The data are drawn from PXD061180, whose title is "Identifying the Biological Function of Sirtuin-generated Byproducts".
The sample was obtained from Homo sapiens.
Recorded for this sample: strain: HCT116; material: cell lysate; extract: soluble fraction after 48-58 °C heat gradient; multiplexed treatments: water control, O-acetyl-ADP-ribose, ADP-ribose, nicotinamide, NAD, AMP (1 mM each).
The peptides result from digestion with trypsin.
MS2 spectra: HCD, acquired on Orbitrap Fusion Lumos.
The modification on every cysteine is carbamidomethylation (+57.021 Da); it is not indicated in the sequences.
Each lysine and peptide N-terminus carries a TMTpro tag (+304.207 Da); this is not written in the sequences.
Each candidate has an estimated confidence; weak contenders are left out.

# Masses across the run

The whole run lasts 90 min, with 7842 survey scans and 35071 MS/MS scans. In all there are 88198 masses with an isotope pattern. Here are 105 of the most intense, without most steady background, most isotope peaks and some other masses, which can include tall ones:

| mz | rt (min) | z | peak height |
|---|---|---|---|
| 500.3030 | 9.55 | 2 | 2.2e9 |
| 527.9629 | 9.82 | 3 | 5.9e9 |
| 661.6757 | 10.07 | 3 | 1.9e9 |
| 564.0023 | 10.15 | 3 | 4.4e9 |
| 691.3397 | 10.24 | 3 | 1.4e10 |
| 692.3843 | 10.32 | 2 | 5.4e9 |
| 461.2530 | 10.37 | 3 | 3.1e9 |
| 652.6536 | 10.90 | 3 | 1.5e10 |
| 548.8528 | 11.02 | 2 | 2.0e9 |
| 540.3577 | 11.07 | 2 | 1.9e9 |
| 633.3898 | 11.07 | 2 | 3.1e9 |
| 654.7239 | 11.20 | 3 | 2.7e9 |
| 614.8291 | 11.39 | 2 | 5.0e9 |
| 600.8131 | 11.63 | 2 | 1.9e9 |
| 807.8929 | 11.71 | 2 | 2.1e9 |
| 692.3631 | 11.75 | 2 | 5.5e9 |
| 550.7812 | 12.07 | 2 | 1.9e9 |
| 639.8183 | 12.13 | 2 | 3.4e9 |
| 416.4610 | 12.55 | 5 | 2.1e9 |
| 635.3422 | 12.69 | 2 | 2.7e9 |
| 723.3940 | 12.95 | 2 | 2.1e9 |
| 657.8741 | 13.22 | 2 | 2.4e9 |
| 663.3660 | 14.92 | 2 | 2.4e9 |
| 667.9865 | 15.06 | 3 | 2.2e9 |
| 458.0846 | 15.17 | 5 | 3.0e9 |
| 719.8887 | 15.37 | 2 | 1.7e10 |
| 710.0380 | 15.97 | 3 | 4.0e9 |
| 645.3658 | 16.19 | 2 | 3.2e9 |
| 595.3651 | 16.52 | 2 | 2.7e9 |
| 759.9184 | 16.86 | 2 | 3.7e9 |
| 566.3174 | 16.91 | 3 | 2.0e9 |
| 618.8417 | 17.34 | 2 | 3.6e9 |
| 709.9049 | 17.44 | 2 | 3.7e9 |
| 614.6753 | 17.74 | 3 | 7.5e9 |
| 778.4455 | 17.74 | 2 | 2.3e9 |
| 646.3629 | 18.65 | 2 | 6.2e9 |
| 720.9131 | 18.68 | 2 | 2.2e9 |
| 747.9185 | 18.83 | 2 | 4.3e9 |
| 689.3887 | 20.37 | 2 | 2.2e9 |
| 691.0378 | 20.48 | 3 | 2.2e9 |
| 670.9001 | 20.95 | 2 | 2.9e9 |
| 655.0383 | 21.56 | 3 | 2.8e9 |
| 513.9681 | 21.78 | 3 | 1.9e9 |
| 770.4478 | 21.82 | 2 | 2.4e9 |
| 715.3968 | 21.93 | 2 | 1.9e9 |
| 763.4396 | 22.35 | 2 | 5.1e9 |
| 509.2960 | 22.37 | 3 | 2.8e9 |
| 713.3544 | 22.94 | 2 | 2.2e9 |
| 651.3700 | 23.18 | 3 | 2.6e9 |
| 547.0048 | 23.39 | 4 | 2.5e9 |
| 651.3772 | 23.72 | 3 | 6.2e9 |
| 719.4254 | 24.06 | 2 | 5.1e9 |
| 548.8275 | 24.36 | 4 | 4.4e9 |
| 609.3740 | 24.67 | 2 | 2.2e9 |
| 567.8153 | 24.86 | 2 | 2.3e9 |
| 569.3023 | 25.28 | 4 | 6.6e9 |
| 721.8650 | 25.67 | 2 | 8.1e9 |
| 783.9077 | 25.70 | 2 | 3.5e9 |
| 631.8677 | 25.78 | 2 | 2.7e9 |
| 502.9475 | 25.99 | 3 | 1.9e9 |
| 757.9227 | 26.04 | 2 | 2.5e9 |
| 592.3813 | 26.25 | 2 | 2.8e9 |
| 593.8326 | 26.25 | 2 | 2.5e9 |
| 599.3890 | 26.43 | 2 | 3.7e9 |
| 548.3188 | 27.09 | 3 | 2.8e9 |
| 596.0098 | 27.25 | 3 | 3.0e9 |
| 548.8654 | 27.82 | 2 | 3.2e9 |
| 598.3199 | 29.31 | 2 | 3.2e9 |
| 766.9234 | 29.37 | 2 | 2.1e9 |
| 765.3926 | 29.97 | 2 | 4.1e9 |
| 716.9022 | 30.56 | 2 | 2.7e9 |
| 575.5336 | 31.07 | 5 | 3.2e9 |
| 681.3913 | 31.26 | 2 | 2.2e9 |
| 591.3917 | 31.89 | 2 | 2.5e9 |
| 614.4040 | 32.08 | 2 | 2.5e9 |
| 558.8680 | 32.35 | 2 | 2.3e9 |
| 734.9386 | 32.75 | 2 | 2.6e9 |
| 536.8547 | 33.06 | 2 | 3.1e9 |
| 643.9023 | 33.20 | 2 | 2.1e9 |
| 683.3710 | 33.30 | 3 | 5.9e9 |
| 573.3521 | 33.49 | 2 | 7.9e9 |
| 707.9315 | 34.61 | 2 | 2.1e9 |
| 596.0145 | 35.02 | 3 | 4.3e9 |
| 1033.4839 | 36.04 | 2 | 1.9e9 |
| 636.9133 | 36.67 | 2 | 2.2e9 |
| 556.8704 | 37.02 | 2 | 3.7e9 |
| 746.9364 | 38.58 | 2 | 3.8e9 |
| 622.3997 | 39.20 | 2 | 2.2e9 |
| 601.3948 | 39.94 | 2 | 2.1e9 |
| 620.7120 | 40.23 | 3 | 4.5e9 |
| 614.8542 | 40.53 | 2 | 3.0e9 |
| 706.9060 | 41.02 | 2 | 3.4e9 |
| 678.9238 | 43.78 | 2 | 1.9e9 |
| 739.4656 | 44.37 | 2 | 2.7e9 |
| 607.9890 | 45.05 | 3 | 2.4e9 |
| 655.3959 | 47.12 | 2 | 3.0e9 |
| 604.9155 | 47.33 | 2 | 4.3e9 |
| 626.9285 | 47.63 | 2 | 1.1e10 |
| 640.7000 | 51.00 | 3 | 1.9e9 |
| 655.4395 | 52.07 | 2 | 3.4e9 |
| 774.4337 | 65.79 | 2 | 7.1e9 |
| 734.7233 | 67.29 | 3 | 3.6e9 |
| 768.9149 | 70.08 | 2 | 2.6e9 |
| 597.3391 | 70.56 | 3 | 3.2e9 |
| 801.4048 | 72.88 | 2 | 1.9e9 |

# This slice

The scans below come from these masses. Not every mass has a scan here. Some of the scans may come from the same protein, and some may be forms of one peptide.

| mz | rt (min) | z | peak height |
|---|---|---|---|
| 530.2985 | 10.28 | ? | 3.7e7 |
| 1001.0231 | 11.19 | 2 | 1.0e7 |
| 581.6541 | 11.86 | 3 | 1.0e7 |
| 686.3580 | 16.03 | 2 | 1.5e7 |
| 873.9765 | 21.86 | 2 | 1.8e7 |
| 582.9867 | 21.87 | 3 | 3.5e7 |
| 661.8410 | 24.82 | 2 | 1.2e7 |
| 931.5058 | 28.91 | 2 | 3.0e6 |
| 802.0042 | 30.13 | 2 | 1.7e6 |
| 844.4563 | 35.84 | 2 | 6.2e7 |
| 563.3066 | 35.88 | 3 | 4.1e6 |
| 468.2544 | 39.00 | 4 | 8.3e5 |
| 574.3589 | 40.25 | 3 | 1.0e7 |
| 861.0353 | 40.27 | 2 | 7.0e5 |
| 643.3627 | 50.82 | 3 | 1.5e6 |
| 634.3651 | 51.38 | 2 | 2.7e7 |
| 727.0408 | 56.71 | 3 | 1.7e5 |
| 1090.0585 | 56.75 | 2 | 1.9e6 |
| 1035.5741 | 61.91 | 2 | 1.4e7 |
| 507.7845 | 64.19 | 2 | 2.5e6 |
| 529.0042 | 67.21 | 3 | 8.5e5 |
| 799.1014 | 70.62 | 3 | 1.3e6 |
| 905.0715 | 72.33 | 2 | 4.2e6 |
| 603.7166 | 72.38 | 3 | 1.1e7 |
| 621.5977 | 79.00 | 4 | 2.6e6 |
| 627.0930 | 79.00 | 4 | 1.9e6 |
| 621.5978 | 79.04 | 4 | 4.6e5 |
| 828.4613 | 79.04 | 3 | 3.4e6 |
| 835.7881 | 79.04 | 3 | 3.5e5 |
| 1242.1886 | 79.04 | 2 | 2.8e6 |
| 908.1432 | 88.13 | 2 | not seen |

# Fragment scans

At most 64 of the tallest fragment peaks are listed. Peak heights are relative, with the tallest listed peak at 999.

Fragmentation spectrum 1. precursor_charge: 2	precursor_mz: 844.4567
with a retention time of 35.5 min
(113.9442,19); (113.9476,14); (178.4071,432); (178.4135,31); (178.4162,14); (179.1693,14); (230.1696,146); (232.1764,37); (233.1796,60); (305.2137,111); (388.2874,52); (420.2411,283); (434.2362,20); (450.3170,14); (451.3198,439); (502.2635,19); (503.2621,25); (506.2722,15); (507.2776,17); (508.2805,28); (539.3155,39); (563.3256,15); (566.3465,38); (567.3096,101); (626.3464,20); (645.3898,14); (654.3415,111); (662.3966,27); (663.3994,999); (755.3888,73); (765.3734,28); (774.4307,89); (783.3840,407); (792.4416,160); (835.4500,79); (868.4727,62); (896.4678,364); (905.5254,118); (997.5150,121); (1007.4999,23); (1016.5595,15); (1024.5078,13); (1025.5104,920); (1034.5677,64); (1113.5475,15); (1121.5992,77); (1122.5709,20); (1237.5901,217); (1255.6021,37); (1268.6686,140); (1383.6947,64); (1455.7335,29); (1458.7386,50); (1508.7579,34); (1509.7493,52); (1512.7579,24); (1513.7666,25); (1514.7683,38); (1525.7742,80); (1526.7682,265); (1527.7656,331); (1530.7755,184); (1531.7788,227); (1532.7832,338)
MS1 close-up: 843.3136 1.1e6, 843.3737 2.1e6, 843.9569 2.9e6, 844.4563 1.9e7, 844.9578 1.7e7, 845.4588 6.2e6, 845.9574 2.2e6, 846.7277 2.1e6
Peptide: DFSELEPDK - 99%
Source protein: Glycogen phosphorylase, liver form (PYGL, P06737)
Fragment assignments:
451.32: y_1+
566.35: y_2+
663.40: y_3+
792.44: y_4+
905.53: y_5+
1034.57: y_6+
1121.60: y_7+
1268.67: y_8+
420.24: b_1+
567.31: b_2+
654.34: b_3+
783.38: b_4+
896.47: b_5+
1025.51: b_6+
1122.57: b_7+
1237.59: b_8+
645.39: y_3-H2O+
774.43: y_4-H2O+
1016.56: y_6-H2O+
765.37: b_4-H2O+
1007.50: b_6-H2O+
539.32: a_2+
626.35: a_3+
755.39: a_4+
868.47: a_5+
997.52: a_6+
835.45: p-H2O++
305.21: tag ion

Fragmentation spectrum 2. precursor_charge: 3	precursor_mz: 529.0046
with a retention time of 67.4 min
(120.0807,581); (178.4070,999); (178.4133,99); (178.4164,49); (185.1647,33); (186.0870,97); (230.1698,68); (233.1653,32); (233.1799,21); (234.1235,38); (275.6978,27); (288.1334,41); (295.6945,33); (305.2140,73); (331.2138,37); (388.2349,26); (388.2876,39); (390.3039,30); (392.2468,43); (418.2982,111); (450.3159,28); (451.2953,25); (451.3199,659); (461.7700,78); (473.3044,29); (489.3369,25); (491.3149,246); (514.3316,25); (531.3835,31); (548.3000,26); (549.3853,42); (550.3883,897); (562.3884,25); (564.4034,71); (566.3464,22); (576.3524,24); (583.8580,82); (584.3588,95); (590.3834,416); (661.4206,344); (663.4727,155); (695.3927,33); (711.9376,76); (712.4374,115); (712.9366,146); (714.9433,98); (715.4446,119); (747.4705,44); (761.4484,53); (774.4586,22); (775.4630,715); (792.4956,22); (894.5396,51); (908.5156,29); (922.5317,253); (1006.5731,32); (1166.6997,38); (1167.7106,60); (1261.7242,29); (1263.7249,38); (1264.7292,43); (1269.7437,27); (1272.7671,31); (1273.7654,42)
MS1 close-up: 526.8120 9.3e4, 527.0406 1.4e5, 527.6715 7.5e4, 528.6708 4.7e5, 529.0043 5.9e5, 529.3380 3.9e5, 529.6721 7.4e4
Peptide: SVVANFIVK - 99%
Source protein: Sister chromatid cohesion protein PDS5 homolog A (PDS5A, Q29RF7)
Fragment assignments:
451.32: y_1+
550.39: y_2+
275.70: y_2++
663.47: y_3+
392.25: b_1+
491.31: b_2+
590.38: b_3+
661.42: b_4+
775.46: b_5+
922.53: b_6+
473.30: b_2-H2O+
562.39: a_3+
747.47: a_5+
894.54: a_6+
186.09: int AN
120.08: Imm-F
305.21: tag ion

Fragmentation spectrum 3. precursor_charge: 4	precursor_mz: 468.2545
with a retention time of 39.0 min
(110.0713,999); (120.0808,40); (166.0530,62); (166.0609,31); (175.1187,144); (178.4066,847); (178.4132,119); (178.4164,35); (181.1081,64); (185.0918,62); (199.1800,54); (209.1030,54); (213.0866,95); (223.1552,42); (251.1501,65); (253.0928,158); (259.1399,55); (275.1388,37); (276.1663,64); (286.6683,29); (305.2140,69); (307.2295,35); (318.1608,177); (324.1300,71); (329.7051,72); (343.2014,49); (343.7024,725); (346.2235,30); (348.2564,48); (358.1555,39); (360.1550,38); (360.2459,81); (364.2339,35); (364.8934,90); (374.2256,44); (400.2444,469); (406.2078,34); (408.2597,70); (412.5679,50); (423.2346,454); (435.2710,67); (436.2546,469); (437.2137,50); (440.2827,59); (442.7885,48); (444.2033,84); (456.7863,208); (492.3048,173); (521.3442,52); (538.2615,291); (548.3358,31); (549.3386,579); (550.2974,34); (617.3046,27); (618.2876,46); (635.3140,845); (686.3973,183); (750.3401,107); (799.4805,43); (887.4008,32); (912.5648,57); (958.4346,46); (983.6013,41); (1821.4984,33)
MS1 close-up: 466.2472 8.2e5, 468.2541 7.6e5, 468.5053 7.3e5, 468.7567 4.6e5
Peptide: MIHLLAHDPDFTR - 99%
Source protein: Sister chromatid cohesion protein PDS5 homolog A (PDS5A, Q29RF7)
Fragment assignments:
175.12: y_1+
276.17: y_2+
423.23: y_3+
538.26: y_4+
635.31: y_5+
318.16: y_5++
750.34: y_6+
887.40: y_7+
444.20: y_7++
958.43: y_8+
436.25: b_1+
549.34: b_2+
686.40: b_3+
343.70: b_3++
799.48: b_4+
400.24: b_4++
912.56: b_5+
456.79: b_5++
983.60: b_6+
492.30: b_6++
374.23: b_7+++
412.57: b_8+++
259.14: y_2-NH3+
406.21: y_3-NH3+
617.30: y_5-H2O+
618.29: y_5-NH3+
408.26: a_1+
521.34: a_2+
181.11: int AH-CO
185.09: int DP-CO
209.10: int AH
213.09: int DP
223.16: int IH-CO
251.15: int IH
253.09: int HD
324.13: int AHD
360.16: int PDF
364.23: int IHL
435.27: int HLLA
437.21: int LAHD
110.07: Imm-H
120.08: Imm-F
305.21: tag ion

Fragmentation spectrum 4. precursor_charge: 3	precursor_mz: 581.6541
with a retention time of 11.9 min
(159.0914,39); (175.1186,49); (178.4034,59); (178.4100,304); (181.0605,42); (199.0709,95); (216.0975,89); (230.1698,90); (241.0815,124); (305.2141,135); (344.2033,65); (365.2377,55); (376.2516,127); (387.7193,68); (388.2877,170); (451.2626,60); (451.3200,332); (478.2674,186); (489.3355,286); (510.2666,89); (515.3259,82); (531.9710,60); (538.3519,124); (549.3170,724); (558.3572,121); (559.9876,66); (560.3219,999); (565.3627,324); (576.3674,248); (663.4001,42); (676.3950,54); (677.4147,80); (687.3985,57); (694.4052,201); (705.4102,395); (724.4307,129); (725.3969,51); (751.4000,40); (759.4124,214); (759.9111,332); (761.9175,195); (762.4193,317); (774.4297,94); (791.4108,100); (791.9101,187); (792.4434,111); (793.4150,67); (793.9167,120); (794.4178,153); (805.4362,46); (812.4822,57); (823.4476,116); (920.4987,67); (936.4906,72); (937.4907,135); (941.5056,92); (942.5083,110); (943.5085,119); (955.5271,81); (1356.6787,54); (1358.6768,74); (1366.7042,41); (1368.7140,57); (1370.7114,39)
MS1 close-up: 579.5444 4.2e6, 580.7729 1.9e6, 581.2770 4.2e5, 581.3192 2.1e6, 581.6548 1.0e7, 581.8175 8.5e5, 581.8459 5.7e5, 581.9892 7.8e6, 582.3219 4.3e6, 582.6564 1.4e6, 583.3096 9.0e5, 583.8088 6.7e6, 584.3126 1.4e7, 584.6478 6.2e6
Peptide: ALSESQEENK - 99%
Source protein: Integrin alpha-2 (ITGA2, P17301)
Fragment assignments:
451.32: y_1+
565.36: y_2+
694.41: y_3+
823.45: y_4+
376.25: b_1+
489.34: b_2+
576.37: b_3+
705.41: b_4+
792.44: b_5+
920.50: b_6+
676.40: y_3-H2O+
805.44: y_4-H2O+
558.36: b_3-H2O+
687.40: b_4-H2O+
774.43: b_5-H2O+
677.41: a_4+
305.21: tag ion

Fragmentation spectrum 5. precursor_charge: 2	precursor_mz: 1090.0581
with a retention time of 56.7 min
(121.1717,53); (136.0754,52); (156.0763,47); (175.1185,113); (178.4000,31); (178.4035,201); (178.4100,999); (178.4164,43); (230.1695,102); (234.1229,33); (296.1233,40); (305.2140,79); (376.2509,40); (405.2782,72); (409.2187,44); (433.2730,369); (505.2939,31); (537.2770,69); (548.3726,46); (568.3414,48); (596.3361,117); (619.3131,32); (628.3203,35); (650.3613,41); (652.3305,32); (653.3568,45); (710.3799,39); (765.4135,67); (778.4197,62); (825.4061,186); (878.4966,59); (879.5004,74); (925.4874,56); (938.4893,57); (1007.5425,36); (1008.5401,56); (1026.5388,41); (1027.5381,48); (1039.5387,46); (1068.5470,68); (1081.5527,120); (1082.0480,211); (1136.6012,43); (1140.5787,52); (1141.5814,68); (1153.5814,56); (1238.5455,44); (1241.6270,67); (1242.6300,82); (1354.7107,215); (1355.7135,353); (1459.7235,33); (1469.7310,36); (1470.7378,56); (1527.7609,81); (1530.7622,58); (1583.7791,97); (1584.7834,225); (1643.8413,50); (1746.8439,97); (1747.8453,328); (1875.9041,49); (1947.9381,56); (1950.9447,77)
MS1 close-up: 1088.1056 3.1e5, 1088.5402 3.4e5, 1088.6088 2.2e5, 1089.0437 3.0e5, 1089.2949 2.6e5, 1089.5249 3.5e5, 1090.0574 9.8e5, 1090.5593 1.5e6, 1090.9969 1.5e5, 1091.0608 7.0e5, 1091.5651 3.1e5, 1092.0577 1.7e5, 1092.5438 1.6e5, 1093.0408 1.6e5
Peptide: QYGGDLTNTFGAIQYAR - 99%
Source protein: Integrin alpha-2 (ITGA2, P17301)
Fragment assignments:
175.12: y_1+
409.22: y_3+
537.28: y_4+
650.36: y_5+
778.42: y_7+
925.49: y_8+
1026.54: y_9+
1140.58: y_10+
1241.63: y_11+
1354.71: y_12+
1469.73: y_13+
1583.78: y_15+
1746.84: y_16+
433.27: b_1+
596.34: b_2+
653.36: b_3+
710.38: b_4+
825.41: b_5+
938.49: b_6+
1039.54: b_7+
1153.58: b_8+
405.28: a_1+
568.34: a_2+
1081.55: p-NH3++
136.08: Imm-Y
305.21: tag ion
1027.54: y_9+ M+1
1082.05: p-NH3++ M+1
1141.58: y_10+ M+1
1242.63: y_11+ M+1
1355.71: y_12+ M+1
1470.74: y_13+ M+1

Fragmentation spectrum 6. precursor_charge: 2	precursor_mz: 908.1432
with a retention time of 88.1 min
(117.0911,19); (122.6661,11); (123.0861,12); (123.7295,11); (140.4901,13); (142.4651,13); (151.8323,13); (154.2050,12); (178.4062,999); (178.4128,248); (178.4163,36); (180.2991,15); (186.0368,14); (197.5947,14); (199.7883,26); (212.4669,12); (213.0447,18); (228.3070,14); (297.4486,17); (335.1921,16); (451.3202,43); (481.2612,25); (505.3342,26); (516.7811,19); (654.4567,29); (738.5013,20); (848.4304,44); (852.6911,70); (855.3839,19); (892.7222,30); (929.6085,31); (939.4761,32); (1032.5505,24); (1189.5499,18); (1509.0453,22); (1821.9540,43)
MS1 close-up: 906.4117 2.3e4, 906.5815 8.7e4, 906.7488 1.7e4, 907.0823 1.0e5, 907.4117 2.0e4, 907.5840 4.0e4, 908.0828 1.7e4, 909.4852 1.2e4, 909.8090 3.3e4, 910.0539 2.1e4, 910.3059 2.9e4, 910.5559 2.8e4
Peptide: none found

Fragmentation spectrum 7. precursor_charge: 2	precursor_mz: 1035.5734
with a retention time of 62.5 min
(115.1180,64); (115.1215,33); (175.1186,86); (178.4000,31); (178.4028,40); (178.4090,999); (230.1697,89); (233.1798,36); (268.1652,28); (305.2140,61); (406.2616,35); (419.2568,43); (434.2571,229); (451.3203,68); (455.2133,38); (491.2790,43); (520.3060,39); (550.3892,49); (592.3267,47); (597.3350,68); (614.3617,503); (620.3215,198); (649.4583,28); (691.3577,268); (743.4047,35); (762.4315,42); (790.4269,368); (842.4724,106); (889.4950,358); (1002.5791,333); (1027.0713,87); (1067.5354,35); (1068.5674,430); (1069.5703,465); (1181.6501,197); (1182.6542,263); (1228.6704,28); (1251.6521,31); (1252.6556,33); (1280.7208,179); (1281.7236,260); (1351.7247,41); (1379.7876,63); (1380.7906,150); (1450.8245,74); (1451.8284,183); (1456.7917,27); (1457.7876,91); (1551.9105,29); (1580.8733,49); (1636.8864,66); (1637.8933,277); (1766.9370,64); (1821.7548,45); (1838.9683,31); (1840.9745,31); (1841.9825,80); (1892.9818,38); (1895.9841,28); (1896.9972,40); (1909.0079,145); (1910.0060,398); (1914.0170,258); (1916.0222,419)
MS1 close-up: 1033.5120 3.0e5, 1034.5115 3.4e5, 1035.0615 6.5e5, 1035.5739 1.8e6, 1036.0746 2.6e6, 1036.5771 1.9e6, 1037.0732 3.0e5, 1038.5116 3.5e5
Peptide: EGEAVVLPEVEPGLTAR - 99%
Source protein: Syndecan-1 (SDC1, P18827)
Fragment assignments:
175.12: y_1+
614.36: y_6+
743.40: y_7+
842.47: y_8+
1068.57: y_10+
1181.65: y_11+
1280.72: y_12+
1379.79: y_13+
1450.82: y_14+
1636.89: y_16+
434.26: b_1+
491.28: b_2+
620.32: b_3+
691.36: b_4+
790.43: b_5+
889.50: b_6+
1002.58: b_7+
1228.67: b_9+
1456.79: b_11+
597.34: y_6-NH3+
406.26: a_1+
592.33: a_3+
762.43: a_5+
268.17: int PGL
455.21: int PEVE
305.21: tag ion
1069.57: y_10+ M+1
1182.65: y_11+ M+1
1281.72: y_12+ M+1

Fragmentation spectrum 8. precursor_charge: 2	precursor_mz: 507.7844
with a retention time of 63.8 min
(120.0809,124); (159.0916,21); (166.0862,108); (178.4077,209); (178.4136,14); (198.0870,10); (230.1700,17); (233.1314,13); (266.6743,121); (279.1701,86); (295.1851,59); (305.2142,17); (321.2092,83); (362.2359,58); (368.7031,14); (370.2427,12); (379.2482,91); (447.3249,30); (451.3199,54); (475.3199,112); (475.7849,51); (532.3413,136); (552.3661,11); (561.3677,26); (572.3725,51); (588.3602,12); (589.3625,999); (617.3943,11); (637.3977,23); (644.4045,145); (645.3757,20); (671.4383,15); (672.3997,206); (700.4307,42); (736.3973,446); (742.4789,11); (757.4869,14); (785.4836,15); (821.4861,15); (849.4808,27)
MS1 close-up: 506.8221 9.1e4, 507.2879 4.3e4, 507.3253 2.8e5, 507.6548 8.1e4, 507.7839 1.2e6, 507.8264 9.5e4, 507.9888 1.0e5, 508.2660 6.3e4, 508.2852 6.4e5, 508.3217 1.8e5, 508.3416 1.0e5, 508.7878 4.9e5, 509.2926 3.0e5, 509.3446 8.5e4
Peptide: GLGGM[Oxidation]LF - 99%
Source protein: Phospholipase DDHD1 (DDHD1, Q8NEL9)
Fragment assignments:
166.09: y_1+
279.17: y_2+
362.24: b_1+
475.32: b_2+
532.34: b_3+
589.36: b_4+
736.40: b_5+
849.48: b_6+
672.40: b_5-CH4SO+
785.48: b_6-CH4SO+
447.32: a_2+
561.37: a_4+
821.49: a_6+
475.78: p-CH4SO++
120.08: Imm-F
305.21: tag ion

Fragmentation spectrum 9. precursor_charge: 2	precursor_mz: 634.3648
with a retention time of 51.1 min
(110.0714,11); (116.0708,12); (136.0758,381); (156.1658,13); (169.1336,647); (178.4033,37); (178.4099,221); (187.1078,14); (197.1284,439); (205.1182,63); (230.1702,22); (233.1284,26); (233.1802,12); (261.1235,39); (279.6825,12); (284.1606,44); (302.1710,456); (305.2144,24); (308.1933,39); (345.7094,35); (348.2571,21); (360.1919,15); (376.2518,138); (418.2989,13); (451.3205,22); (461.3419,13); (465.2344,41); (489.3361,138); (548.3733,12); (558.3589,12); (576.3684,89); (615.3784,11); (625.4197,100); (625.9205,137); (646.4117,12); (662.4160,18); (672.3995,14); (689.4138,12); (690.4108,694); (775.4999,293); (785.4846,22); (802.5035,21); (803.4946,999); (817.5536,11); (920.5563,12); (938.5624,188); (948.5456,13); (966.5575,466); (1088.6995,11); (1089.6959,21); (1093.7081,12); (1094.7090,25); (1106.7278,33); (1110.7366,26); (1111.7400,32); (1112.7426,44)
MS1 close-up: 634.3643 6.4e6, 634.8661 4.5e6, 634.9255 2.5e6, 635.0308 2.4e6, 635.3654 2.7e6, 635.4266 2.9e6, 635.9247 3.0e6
Peptide: ALSGGLYPVS - 99%
Source protein: Ornithine aminotransferase, mitochondrial (OAT, P04181)
Fragment assignments:
205.12: y_2+
302.17: y_3+
465.23: y_4+
376.25: b_1+
489.34: b_2+
576.37: b_3+
690.41: b_5+
803.49: b_6+
966.56: b_7+
187.11: y_2-H2O+
284.16: y_3-H2O+
558.36: b_3-H2O+
615.38: b_4-H2O+
672.40: b_5-H2O+
785.48: b_6-H2O+
948.55: b_7-H2O+
348.26: a_1+
461.34: a_2+
548.37: a_3+
662.42: a_5+
775.50: a_6+
938.56: a_7+
169.13: int PV-CO
197.13: int PV
233.13: int YP-CO
261.12: int YP
360.19: int YPV
136.08: Imm-Y
305.21: tag ion

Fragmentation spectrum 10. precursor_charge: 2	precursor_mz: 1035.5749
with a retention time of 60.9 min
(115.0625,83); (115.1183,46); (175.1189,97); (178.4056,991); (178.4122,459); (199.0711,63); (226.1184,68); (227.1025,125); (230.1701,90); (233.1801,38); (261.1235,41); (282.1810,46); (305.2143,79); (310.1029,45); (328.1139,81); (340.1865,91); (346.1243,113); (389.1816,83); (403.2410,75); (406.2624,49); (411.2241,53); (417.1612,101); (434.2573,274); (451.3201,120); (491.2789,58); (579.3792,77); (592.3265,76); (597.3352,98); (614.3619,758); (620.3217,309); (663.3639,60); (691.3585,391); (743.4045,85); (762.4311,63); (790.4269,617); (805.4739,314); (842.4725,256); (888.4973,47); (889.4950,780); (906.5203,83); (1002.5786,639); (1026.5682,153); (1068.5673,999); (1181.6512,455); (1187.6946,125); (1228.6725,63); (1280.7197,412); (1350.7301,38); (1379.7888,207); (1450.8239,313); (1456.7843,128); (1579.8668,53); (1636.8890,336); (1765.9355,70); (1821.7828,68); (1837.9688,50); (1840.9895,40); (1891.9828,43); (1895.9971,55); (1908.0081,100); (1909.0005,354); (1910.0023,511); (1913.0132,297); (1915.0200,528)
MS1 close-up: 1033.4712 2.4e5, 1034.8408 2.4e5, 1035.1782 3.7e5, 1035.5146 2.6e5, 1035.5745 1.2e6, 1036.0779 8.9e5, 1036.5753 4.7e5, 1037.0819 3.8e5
Same precursor as scan 7, but 2 min earlier. Recurring here: scan 7's y_7+, y_8+, y_10+, y_11+, y_12+, y_13+, y_14+ and y_16+.
Peptide: EGEAVVLPEVEPGLTAR - 99%
Source protein: Syndecan-1 (SDC1, P18827)
Fragment assignments:
175.12: y_1+
614.36: y_6+
743.40: y_7+
842.47: y_8+
1068.57: y_10+
1181.65: y_11+
1280.72: y_12+
1379.79: y_13+
1450.82: y_14+
1579.87: y_15+
1636.89: y_16+
434.26: b_1+
491.28: b_2+
620.32: b_3+
691.36: b_4+
790.43: b_5+
889.50: b_6+
1002.58: b_7+
1228.67: b_9+
1456.78: b_11+
597.34: y_6-NH3+
406.26: a_1+
592.33: a_3+
663.36: a_4+
762.43: a_5+
1026.57: p-H2O++
227.10: int PE
340.19: int LPE
305.21: tag ion

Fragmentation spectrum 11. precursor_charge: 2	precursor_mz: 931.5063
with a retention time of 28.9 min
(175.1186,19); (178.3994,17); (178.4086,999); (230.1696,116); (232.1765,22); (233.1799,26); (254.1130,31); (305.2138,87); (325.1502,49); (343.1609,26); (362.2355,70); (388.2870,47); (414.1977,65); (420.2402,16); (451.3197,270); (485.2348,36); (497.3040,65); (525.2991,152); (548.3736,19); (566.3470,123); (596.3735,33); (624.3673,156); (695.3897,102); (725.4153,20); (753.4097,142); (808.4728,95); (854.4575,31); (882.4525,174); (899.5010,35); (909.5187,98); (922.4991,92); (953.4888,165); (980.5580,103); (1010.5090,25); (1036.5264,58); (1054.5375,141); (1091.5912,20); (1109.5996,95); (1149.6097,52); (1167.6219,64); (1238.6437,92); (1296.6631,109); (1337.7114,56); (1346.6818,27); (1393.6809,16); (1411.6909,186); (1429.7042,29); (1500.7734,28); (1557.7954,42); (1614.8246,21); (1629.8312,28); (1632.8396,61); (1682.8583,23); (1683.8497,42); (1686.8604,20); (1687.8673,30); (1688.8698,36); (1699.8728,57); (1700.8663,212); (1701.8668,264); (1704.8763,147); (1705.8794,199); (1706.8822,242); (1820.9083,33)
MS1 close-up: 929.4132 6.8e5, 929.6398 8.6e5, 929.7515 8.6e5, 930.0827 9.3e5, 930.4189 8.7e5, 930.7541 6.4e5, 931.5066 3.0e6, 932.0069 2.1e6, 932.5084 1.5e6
Peptide: GYVEEATLEDK - 99%
Source protein: Phospholipase DDHD1 (DDHD1, Q8NEL9)
Fragment assignments:
451.32: y_1+
566.35: y_2+
695.39: y_3+
808.47: y_4+
909.52: y_5+
980.56: y_6+
1109.60: y_7+
1238.64: y_8+
1337.71: y_9+
1500.77: y_10+
362.24: b_1+
525.30: b_2+
624.37: b_3+
753.41: b_4+
882.45: b_5+
953.49: b_6+
1054.54: b_7+
1167.62: b_8+
1296.66: b_9+
1411.69: b_10+
1091.59: y_7-H2O+
1036.53: b_7-H2O+
1149.61: b_8-H2O+
1393.68: b_10-H2O+
497.30: a_2+
596.37: a_3+
725.42: a_4+
854.46: a_5+
922.50: p-H2O++
305.21: tag ion

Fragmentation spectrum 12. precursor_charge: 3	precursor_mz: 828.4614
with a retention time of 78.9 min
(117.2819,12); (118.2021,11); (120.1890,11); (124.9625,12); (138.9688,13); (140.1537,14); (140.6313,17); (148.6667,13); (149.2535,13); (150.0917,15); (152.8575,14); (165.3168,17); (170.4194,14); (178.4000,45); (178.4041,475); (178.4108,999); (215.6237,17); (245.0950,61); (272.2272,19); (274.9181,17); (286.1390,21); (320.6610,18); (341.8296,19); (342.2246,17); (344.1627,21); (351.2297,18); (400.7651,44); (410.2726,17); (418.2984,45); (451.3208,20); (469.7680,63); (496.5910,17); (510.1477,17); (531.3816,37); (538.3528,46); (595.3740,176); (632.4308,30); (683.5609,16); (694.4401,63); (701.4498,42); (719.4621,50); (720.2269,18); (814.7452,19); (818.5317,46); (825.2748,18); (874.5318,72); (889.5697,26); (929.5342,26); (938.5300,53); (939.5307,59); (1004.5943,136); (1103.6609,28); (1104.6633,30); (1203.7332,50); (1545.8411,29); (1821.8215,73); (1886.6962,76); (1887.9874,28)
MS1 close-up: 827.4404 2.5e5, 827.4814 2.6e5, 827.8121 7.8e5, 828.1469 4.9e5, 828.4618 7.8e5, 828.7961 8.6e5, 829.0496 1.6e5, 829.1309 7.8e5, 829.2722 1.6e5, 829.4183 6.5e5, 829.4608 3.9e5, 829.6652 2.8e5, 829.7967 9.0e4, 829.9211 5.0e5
Peptide: LITSVADVVNNDPM[Oxidation]VGSK - 99%
Source protein: Glycogen phosphorylase, liver form (PYGL, P06737)
Fragment assignments:
451.32: y_1+
538.35: y_2+
595.37: y_3+
694.44: y_4+
938.53: y_6+
469.77: y_6++
418.30: b_1+
531.38: b_2+
632.43: b_3+
719.46: b_4+
818.53: b_5+
889.57: b_6+
1004.59: b_7+
1103.66: b_8+
1545.84: b_12+
874.53: y_6-CH4SO+
701.45: b_4-H2O+
286.14: int VAD
344.16: int PM[Oxidation]V
939.53: y_6+ M+1
1104.66: b_8+ M+1

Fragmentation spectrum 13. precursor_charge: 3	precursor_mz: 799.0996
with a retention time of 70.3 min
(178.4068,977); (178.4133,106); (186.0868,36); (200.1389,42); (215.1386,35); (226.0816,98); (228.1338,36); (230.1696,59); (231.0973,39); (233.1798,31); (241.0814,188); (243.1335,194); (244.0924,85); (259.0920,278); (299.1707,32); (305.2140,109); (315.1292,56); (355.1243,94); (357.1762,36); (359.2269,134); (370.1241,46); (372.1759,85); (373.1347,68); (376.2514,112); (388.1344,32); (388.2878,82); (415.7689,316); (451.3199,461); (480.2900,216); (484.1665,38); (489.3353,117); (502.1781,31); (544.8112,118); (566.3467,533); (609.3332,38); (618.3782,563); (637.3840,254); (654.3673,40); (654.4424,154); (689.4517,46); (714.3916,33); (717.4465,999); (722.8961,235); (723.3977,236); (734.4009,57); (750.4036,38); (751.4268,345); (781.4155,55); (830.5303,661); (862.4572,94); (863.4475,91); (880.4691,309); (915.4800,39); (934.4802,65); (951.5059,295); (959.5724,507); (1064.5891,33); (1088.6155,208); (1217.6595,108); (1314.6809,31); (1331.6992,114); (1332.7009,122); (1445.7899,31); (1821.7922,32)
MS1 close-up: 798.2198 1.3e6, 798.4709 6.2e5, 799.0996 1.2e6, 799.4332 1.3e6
Peptide: ALEVLEEENLAENADK - 99%
Source protein: Ornithine aminotransferase, mitochondrial (OAT, P04181)
Fragment assignments:
451.32: y_1+
566.35: y_2+
637.38: y_3+
751.43: y_4+
880.47: y_5+
951.51: y_6+
1064.59: y_7+
376.25: b_1+
489.34: b_2+
618.38: b_3+
717.45: b_4+
830.53: b_5+
959.57: b_6+
1088.62: b_7+
1217.66: b_8+
1331.70: b_9+
734.40: y_4-NH3+
862.46: y_5-H2O+
863.45: y_5-NH3+
934.48: y_6-NH3+
1314.68: b_9-NH3+
689.45: a_4+
186.09: int NA
200.14: int NL-CO
215.14: int LE-CO
226.08: int EN-H2O
228.13: int NL
231.10: int EE-CO
241.08: int EE-H2O
243.13: int LE
244.09: int EN
259.09: int EE
299.17: int NLA
315.13: int AEN
355.12: int EEN-H2O
357.18: int ENL
370.12: int EEE-H2O
372.18: int LEE
373.13: int EEN
388.13: int EEE
502.18: int EEEN
305.21: tag ion
1332.70: b_9+ M+1

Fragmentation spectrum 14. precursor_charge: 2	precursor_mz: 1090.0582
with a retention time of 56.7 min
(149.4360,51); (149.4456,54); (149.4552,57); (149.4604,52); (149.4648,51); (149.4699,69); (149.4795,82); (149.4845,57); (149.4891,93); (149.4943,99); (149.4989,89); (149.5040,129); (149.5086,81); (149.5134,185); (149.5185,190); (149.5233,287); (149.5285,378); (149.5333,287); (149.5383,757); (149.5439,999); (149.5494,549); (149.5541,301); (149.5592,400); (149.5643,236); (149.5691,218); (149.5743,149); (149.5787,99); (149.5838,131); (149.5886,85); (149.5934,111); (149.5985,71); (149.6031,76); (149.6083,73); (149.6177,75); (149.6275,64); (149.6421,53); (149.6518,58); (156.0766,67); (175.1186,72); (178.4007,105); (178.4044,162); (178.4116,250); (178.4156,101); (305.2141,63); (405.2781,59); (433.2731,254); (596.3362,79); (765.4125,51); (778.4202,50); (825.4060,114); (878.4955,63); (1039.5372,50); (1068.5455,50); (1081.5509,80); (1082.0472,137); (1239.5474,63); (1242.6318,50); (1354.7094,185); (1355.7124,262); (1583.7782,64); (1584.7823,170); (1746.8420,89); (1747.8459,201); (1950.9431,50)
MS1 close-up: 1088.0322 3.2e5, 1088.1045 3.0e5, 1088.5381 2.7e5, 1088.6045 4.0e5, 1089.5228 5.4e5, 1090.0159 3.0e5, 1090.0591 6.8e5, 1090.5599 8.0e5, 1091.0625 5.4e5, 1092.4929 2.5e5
Same precursor as scan 5 and at about the same time. Shared peaks include that scan's b_2+, b_5+, b_7+, y_1+, y_7+, y_12+, y_15+ and y_16+.
Peptide: QYGGDLTNTFGAIQYAR - 80%; alternatively another sequence or form - 20%
Source protein: Integrin alpha-2 (ITGA2, P17301), if the peptide is right
Fragment assignments:
175.12: y_1+
778.42: y_7+
1354.71: y_12+
1583.78: y_15+
1746.84: y_16+
433.27: b_1+
596.34: b_2+
825.41: b_5+
1039.54: b_7+
405.28: a_1+
1081.55: p-NH3++
305.21: tag ion
1082.05: p-NH3++ M+1
1355.71: y_12+ M+1

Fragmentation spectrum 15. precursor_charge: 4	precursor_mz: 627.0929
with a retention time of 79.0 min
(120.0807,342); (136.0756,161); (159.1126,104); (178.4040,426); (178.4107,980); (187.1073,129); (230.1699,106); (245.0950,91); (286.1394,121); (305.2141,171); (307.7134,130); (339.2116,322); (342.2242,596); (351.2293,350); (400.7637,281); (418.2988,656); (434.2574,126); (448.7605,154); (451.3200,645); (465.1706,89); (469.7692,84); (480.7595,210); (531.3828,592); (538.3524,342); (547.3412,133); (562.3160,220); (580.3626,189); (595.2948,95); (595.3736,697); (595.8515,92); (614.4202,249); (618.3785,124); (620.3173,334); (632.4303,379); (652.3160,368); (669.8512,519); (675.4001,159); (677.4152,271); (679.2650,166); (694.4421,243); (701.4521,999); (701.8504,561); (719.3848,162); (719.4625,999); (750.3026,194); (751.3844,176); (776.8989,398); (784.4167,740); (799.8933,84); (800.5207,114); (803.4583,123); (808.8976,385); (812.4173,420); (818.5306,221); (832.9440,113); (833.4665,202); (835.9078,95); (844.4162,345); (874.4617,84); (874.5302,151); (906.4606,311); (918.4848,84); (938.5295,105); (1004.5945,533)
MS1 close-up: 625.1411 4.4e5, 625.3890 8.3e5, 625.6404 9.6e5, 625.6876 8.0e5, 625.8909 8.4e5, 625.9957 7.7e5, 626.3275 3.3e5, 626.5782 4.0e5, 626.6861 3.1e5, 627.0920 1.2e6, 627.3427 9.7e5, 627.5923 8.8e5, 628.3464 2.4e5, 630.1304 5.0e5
Compared with scan 12, the neutral mass is about 21.98 Da heavier. Shared peaks include scan 12's b_5+, b_7+, y_1+, y_2+, y_3+, y_4+, y_6+ and y_6++.
Peptide: LITSVADVVNNDPM[Oxidation]VGSK plus a sodium ion in place of a proton (+21.982 Da), site not determined - 90%
Source protein: Glycogen phosphorylase, liver form (PYGL, P06737)
Fragment assignments:
451.32: y_1+
538.35: y_2+
595.37: y_3+
694.44: y_4+
938.53: y_6+
469.77: y_6++
595.29: y_8++
652.32: y_9++
701.85: y_10++
751.38: y_11++
808.90: y_12++
844.42: y_13++
418.30: b_1+
531.38: b_2+
632.43: b_3+
719.46: b_4+
818.53: b_5+
1004.59: b_7+
677.42: y_4-NH3+
339.21: y_4-NH3++
874.53: y_6-CH4SO+
620.32: y_9-CH4SO++
669.85: y_10-CH4SO++
719.38: y_11-CH4SO++
776.90: y_12-CH4SO++
799.89: y_12-H2O++
812.42: y_13-CH4SO++
835.91: y_13-NH3++
614.42: b_3-H2O+
701.45: b_4-H2O+
800.52: b_5-H2O+
159.11: int SV-CO
187.11: int SV
245.10: int PM[Oxidation]
286.14: int VAD
465.17: int VNND[Cation:Na]
305.21: tag ion

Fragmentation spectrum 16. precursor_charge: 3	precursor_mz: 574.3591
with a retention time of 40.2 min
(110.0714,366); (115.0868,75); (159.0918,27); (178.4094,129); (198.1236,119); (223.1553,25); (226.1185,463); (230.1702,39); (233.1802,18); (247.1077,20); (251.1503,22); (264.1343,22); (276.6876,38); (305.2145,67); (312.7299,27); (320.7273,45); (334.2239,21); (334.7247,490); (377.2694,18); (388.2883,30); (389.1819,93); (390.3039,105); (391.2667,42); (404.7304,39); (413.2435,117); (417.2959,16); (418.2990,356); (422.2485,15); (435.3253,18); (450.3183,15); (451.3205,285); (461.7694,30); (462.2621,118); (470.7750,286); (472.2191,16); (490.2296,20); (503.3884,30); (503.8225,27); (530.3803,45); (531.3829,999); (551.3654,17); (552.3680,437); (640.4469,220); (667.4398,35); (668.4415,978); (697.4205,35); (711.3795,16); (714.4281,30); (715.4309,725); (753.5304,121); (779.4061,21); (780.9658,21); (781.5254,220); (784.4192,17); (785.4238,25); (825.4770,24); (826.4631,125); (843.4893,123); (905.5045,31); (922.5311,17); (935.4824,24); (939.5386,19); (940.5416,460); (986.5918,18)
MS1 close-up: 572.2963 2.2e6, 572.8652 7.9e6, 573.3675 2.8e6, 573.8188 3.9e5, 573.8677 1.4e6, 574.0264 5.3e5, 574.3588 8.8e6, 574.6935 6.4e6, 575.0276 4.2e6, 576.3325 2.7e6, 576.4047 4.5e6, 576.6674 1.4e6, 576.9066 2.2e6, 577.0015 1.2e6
Peptide: IIHIPQYTK - 99%
Source protein: Integrin alpha-2 (ITGA2, P17301)
Fragment assignments:
451.32: y_1+
552.37: y_2+
276.69: y_2++
715.43: y_3+
843.49: y_4+
422.25: y_4++
940.54: y_5+
470.78: y_5++
418.30: b_1+
531.38: b_2+
668.44: b_3+
334.72: b_3++
781.53: b_4+
391.27: b_4++
503.82: b_6++
697.42: y_3-H2O+
825.48: y_4-H2O+
826.46: y_4-NH3+
413.24: y_4-H2O++
922.53: y_5-H2O+
461.77: y_5-H2O++
462.26: y_5-NH3++
390.30: a_1+
503.39: a_2+
640.45: a_3+
753.53: a_4+
198.12: int PQ-CO
223.16: int IH-CO
226.12: int PQ
251.15: int IH
389.18: int PQY
490.23: int PQYT
110.07: Imm-H
305.21: tag ion

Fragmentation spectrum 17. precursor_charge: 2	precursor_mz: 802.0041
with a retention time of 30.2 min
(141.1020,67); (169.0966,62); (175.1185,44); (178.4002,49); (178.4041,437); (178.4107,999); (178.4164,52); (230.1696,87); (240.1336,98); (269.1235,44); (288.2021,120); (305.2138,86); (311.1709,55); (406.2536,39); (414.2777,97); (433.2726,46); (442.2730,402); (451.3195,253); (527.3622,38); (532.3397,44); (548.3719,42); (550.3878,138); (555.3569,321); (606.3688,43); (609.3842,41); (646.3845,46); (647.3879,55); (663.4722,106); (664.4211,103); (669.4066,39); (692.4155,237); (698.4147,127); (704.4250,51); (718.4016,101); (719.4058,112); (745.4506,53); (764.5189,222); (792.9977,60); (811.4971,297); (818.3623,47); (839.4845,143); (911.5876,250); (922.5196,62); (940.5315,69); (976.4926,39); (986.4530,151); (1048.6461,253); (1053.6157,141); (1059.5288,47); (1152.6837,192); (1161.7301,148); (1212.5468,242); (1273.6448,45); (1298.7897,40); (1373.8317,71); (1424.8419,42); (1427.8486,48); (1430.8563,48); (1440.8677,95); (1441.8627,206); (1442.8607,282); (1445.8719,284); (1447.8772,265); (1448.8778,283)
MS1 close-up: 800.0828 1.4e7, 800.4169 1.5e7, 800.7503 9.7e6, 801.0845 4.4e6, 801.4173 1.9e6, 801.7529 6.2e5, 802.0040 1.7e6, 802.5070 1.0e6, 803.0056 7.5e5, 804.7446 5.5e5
Peptide: HLHFTLVK - 99%
Source protein: Glycogen phosphorylase, liver form (PYGL, P06737) (or a close relative)
Fragment assignments:
451.32: y_1+
550.39: y_2+
663.47: y_3+
764.52: y_4+
911.59: y_5+
1048.65: y_6+
1161.73: y_7+
442.27: b_1+
555.36: b_2+
692.42: b_3+
839.48: b_4+
940.53: b_5+
1053.62: b_6+
1152.68: b_7+
922.52: b_5-H2O+
414.28: a_1+
527.36: a_2+
664.42: a_3+
793.00: p-H2O++
305.21: tag ion

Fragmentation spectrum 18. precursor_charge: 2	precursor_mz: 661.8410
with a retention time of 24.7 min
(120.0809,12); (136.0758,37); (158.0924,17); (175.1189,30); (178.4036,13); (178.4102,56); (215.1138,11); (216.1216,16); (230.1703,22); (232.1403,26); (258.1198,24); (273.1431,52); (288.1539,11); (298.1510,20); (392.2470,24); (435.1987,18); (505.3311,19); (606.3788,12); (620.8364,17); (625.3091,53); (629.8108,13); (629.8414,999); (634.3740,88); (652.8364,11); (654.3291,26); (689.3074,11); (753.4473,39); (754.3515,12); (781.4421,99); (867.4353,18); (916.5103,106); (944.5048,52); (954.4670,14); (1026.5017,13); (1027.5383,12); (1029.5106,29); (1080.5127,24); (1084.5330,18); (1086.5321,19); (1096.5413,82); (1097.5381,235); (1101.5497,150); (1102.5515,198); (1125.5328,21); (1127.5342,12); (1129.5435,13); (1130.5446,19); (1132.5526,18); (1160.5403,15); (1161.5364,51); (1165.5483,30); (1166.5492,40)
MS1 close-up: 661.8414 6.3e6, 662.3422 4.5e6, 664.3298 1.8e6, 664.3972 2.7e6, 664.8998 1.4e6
Peptide: SLEFYM[Oxidation]GR - 99%
Source protein: Glycogen phosphorylase, liver form (PYGL, P06737) (or a close relative)
Fragment assignments:
175.12: y_1+
232.14: y_2+
689.31: y_5+
392.25: b_1+
505.33: b_2+
634.37: b_3+
781.44: b_4+
944.50: b_5+
158.09: y_1-NH3+
215.11: y_2-NH3+
625.31: y_5-CH4SO+
754.35: y_6-CH4SO+
867.44: y_7-CH4SO+
1027.54: b_6-CH4SO+
1130.54: b_7-H2O+
606.38: a_3+
753.45: a_4+
916.51: a_5+
629.84: p-CH4SO++
652.84: p-H2O++
120.08: Imm-F
136.08: Imm-Y

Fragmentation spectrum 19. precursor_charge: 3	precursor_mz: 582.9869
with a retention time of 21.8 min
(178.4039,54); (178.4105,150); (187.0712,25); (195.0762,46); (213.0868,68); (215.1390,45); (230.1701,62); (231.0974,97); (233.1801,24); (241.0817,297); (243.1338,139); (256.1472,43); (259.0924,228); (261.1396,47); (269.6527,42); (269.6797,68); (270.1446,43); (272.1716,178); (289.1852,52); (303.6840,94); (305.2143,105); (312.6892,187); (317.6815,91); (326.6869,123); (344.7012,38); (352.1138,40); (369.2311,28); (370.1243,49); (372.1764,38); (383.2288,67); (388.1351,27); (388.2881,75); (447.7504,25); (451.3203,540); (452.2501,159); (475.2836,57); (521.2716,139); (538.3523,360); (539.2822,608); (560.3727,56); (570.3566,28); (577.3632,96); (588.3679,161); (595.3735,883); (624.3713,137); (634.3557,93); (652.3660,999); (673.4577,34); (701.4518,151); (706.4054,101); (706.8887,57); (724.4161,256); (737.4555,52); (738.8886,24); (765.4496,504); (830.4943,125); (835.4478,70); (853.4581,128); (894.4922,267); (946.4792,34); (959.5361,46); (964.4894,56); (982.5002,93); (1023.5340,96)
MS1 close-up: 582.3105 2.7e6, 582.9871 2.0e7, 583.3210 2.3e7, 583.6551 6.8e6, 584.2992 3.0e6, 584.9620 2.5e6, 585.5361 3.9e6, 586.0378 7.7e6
Peptide: M[Oxidation]SLIEEEGSK - 99%
Source protein: Glycogen phosphorylase, liver form (PYGL, P06737)
Fragment assignments:
451.32: y_1+
538.35: y_2+
269.68: y_2++
595.37: y_3+
724.42: y_4+
853.46: y_5+
982.50: y_6+
452.25: b_1+
539.28: b_2+
652.37: b_3+
765.45: b_4+
894.49: b_5+
1023.53: b_6+
577.36: y_3-H2O+
289.19: y_3-H2O++
706.41: y_4-H2O+
835.45: y_5-H2O+
964.49: y_6-H2O+
475.28: b_2-CH4SO+
521.27: b_2-H2O+
588.37: b_3-CH4SO+
634.36: b_3-H2O+
701.45: b_4-CH4SO+
830.49: b_5-CH4SO+
959.54: b_6-CH4SO+
624.37: a_3+
737.46: a_4+
187.07: int EG
215.14: int IE-CO
231.10: int EE-CO
241.08: int EE-H2O
243.13: int IE
259.09: int EE
370.12: int EEE-H2O
372.18: int IEE
388.14: int EEE
305.21: tag ion

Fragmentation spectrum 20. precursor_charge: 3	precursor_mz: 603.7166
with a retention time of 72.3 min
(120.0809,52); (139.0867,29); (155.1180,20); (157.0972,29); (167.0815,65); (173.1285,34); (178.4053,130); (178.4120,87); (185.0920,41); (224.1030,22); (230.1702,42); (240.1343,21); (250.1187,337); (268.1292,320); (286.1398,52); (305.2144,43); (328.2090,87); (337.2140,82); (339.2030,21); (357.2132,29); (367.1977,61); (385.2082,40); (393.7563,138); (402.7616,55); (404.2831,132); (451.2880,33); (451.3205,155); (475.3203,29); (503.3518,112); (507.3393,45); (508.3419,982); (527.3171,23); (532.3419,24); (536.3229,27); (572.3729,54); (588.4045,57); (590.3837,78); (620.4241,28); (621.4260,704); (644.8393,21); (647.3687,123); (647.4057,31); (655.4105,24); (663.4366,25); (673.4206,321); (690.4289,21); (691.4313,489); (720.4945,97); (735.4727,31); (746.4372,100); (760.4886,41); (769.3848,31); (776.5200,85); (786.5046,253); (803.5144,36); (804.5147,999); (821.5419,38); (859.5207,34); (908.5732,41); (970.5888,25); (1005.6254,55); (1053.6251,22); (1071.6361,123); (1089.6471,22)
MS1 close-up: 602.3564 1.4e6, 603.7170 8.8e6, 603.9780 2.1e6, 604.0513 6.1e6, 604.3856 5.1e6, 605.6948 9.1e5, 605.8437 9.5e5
Peptide: VVSTLPSTVLGK - 99%
Source protein: Glucocorticoid modulatory element-binding protein 2 (GMEB2, Q9UKD1)
Fragment assignments:
451.32: y_1+
508.34: y_2+
621.43: y_3+
720.49: y_4+
821.54: y_5+
908.57: y_6+
1005.63: y_7+
404.28: b_1+
503.35: b_2+
590.38: b_3+
691.43: b_4+
804.51: b_5+
1089.65: b_8+
402.76: y_5-NH3++
572.37: b_3-H2O+
673.42: b_4-H2O+
786.50: b_5-H2O+
970.59: b_7-H2O+
1071.64: b_8-H2O+
663.44: a_4+
776.52: a_5+
157.10: int PS-CO
167.08: int PS-H2O
185.09: int PS
268.13: int PST-H2O
286.14: int PST
385.21: int PSTV
305.21: tag ion

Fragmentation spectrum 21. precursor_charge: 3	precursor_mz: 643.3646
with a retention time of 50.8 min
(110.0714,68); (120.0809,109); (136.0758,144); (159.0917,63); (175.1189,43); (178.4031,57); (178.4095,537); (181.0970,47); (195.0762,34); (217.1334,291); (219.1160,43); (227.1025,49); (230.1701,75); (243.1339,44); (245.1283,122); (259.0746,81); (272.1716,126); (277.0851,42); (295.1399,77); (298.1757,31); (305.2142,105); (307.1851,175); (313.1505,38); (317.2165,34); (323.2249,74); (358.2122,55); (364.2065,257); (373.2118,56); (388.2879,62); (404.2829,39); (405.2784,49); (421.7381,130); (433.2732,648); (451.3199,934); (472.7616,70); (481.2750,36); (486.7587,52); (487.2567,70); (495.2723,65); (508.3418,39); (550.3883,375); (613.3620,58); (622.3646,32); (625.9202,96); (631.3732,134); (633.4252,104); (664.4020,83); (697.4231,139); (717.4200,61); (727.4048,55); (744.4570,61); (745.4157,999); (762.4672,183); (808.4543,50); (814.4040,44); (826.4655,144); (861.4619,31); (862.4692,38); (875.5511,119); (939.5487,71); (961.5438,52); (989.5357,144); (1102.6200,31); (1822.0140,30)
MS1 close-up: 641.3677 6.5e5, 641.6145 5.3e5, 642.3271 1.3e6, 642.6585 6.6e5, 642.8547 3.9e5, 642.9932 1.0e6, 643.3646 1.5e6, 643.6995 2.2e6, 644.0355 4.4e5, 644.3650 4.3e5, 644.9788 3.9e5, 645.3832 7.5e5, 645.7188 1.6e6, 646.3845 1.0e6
Peptide: QPTNPFLEM[Oxidation]VK - 99%
Source protein: Sister chromatid cohesion protein PDS5 homolog A (PDS5A, Q29RF7)
Fragment assignments:
451.32: y_1+
550.39: y_2+
697.42: y_3+
826.47: y_4+
939.55: y_5+
433.27: b_1+
631.37: b_3+
745.42: b_4+
989.54: b_6+
1102.62: b_7+
633.43: y_3-CH4SO+
762.47: y_4-CH4SO+
808.45: y_4-H2O+
875.55: y_5-CH4SO+
613.36: b_3-H2O+
727.40: b_4-H2O+
405.28: a_1+
717.42: a_4+
961.54: a_6+
217.13: int PF-CO
243.13: int LE
245.13: int PF
259.07: int EM[Oxidation]-H2O
277.09: int EM[Oxidation]
295.14: int PTN-H2O
313.15: int PTN
358.21: int PFL
487.26: int PFLE
120.08: Imm-F
305.21: tag ion

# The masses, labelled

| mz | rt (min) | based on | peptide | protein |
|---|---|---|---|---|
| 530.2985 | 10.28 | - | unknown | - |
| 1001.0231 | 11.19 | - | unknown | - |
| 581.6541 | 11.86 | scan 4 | ALSESQEENK | ITGA2 |
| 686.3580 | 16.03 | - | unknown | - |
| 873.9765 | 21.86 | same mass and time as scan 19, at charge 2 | M[Oxidation]SLIEEEGSK | PYGL |
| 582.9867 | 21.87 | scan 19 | M[Oxidation]SLIEEEGSK | PYGL |
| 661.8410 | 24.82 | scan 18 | SLEFYM[Oxidation]GR | PYGL (or a close relative) |
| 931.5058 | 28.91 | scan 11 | GYVEEATLEDK | DDHD1 |
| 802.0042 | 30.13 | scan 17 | HLHFTLVK | PYGL (or a close relative) |
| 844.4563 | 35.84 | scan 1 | DFSELEPDK | PYGL |
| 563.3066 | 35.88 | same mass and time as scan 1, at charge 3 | DFSELEPDK | PYGL |
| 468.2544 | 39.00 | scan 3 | MIHLLAHDPDFTR | PDS5A |
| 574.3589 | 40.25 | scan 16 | IIHIPQYTK | ITGA2 |
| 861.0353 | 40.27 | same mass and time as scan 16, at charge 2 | IIHIPQYTK | ITGA2 |
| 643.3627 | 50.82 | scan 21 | QPTNPFLEM[Oxidation]VK | PDS5A |
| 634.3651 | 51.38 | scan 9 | ALSGGLYPVS | OAT |
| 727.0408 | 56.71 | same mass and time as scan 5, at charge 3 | QYGGDLTNTFGAIQYAR | ITGA2 |
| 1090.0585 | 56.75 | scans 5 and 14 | QYGGDLTNTFGAIQYAR | ITGA2 |
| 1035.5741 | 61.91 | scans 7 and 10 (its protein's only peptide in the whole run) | EGEAVVLPEVEPGLTAR | SDC1 (rests on one peptide) |
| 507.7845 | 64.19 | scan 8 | GLGGM[Oxidation]LF | DDHD1 |
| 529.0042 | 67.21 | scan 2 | SVVANFIVK | PDS5A |
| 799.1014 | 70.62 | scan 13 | ALEVLEEENLAENADK | OAT |
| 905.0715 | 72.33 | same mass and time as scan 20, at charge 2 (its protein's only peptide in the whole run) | VVSTLPSTVLGK | GMEB2 (rests on one peptide) |
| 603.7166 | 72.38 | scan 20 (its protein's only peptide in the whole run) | VVSTLPSTVLGK | GMEB2 (rests on one peptide) |
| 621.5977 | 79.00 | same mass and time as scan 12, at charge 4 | LITSVADVVNNDPM[Oxidation]VGSK | PYGL |
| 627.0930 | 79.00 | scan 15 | LITSVADVVNNDPM[Oxidation]VGSK and a sodium ion in place of a proton (+21.982 Da), position not fixed by the fragments | PYGL |
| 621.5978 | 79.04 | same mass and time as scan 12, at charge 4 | LITSVADVVNNDPM[Oxidation]VGSK | PYGL |
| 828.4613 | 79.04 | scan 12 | LITSVADVVNNDPM[Oxidation]VGSK | PYGL |
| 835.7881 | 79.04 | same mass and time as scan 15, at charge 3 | LITSVADVVNNDPM[Oxidation]VGSK, carrying a sodium ion in place of a proton (+21.982 Da) at an undetermined site | PYGL |
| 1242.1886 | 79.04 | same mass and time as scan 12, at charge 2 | LITSVADVVNNDPM[Oxidation]VGSK | PYGL |
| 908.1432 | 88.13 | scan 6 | unknown | - |

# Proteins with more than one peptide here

- Scans 1, 12, 15, 17, 18 and 19: 5 peptides of Glycogen phosphorylase, liver form (PYGL, P06737). These scans cover residues 35-42, 87-94, 429-438, 471-479 and 623-640 of its 847 residues. 2 of the peptides could also come from a close relative.
- Scans 2, 3 and 21: 3 peptides of Sister chromatid cohesion protein PDS5 homolog A (PDS5A, Q29RF7). These scans cover residues 602-612, 797-805 and 1005-1017 of its 1337 residues.
- Scans 4, 5 and 16: 3 peptides of Integrin alpha-2 (ITGA2, P17301). These scans cover residues 244-260, 912-921 and 990-998 of its 1181 residues. Scan 14 may belong here too.
- Scans 8 and 11: 2 peptides of Phospholipase DDHD1 (DDHD1, Q8NEL9). These scans cover residues 391-401 and 756-762 of its 900 residues.
- Scans 9 and 13: 2 peptides of Ornithine aminotransferase, mitochondrial (OAT, P04181). These scans cover residues 293-302 and 336-351 of its 439 residues.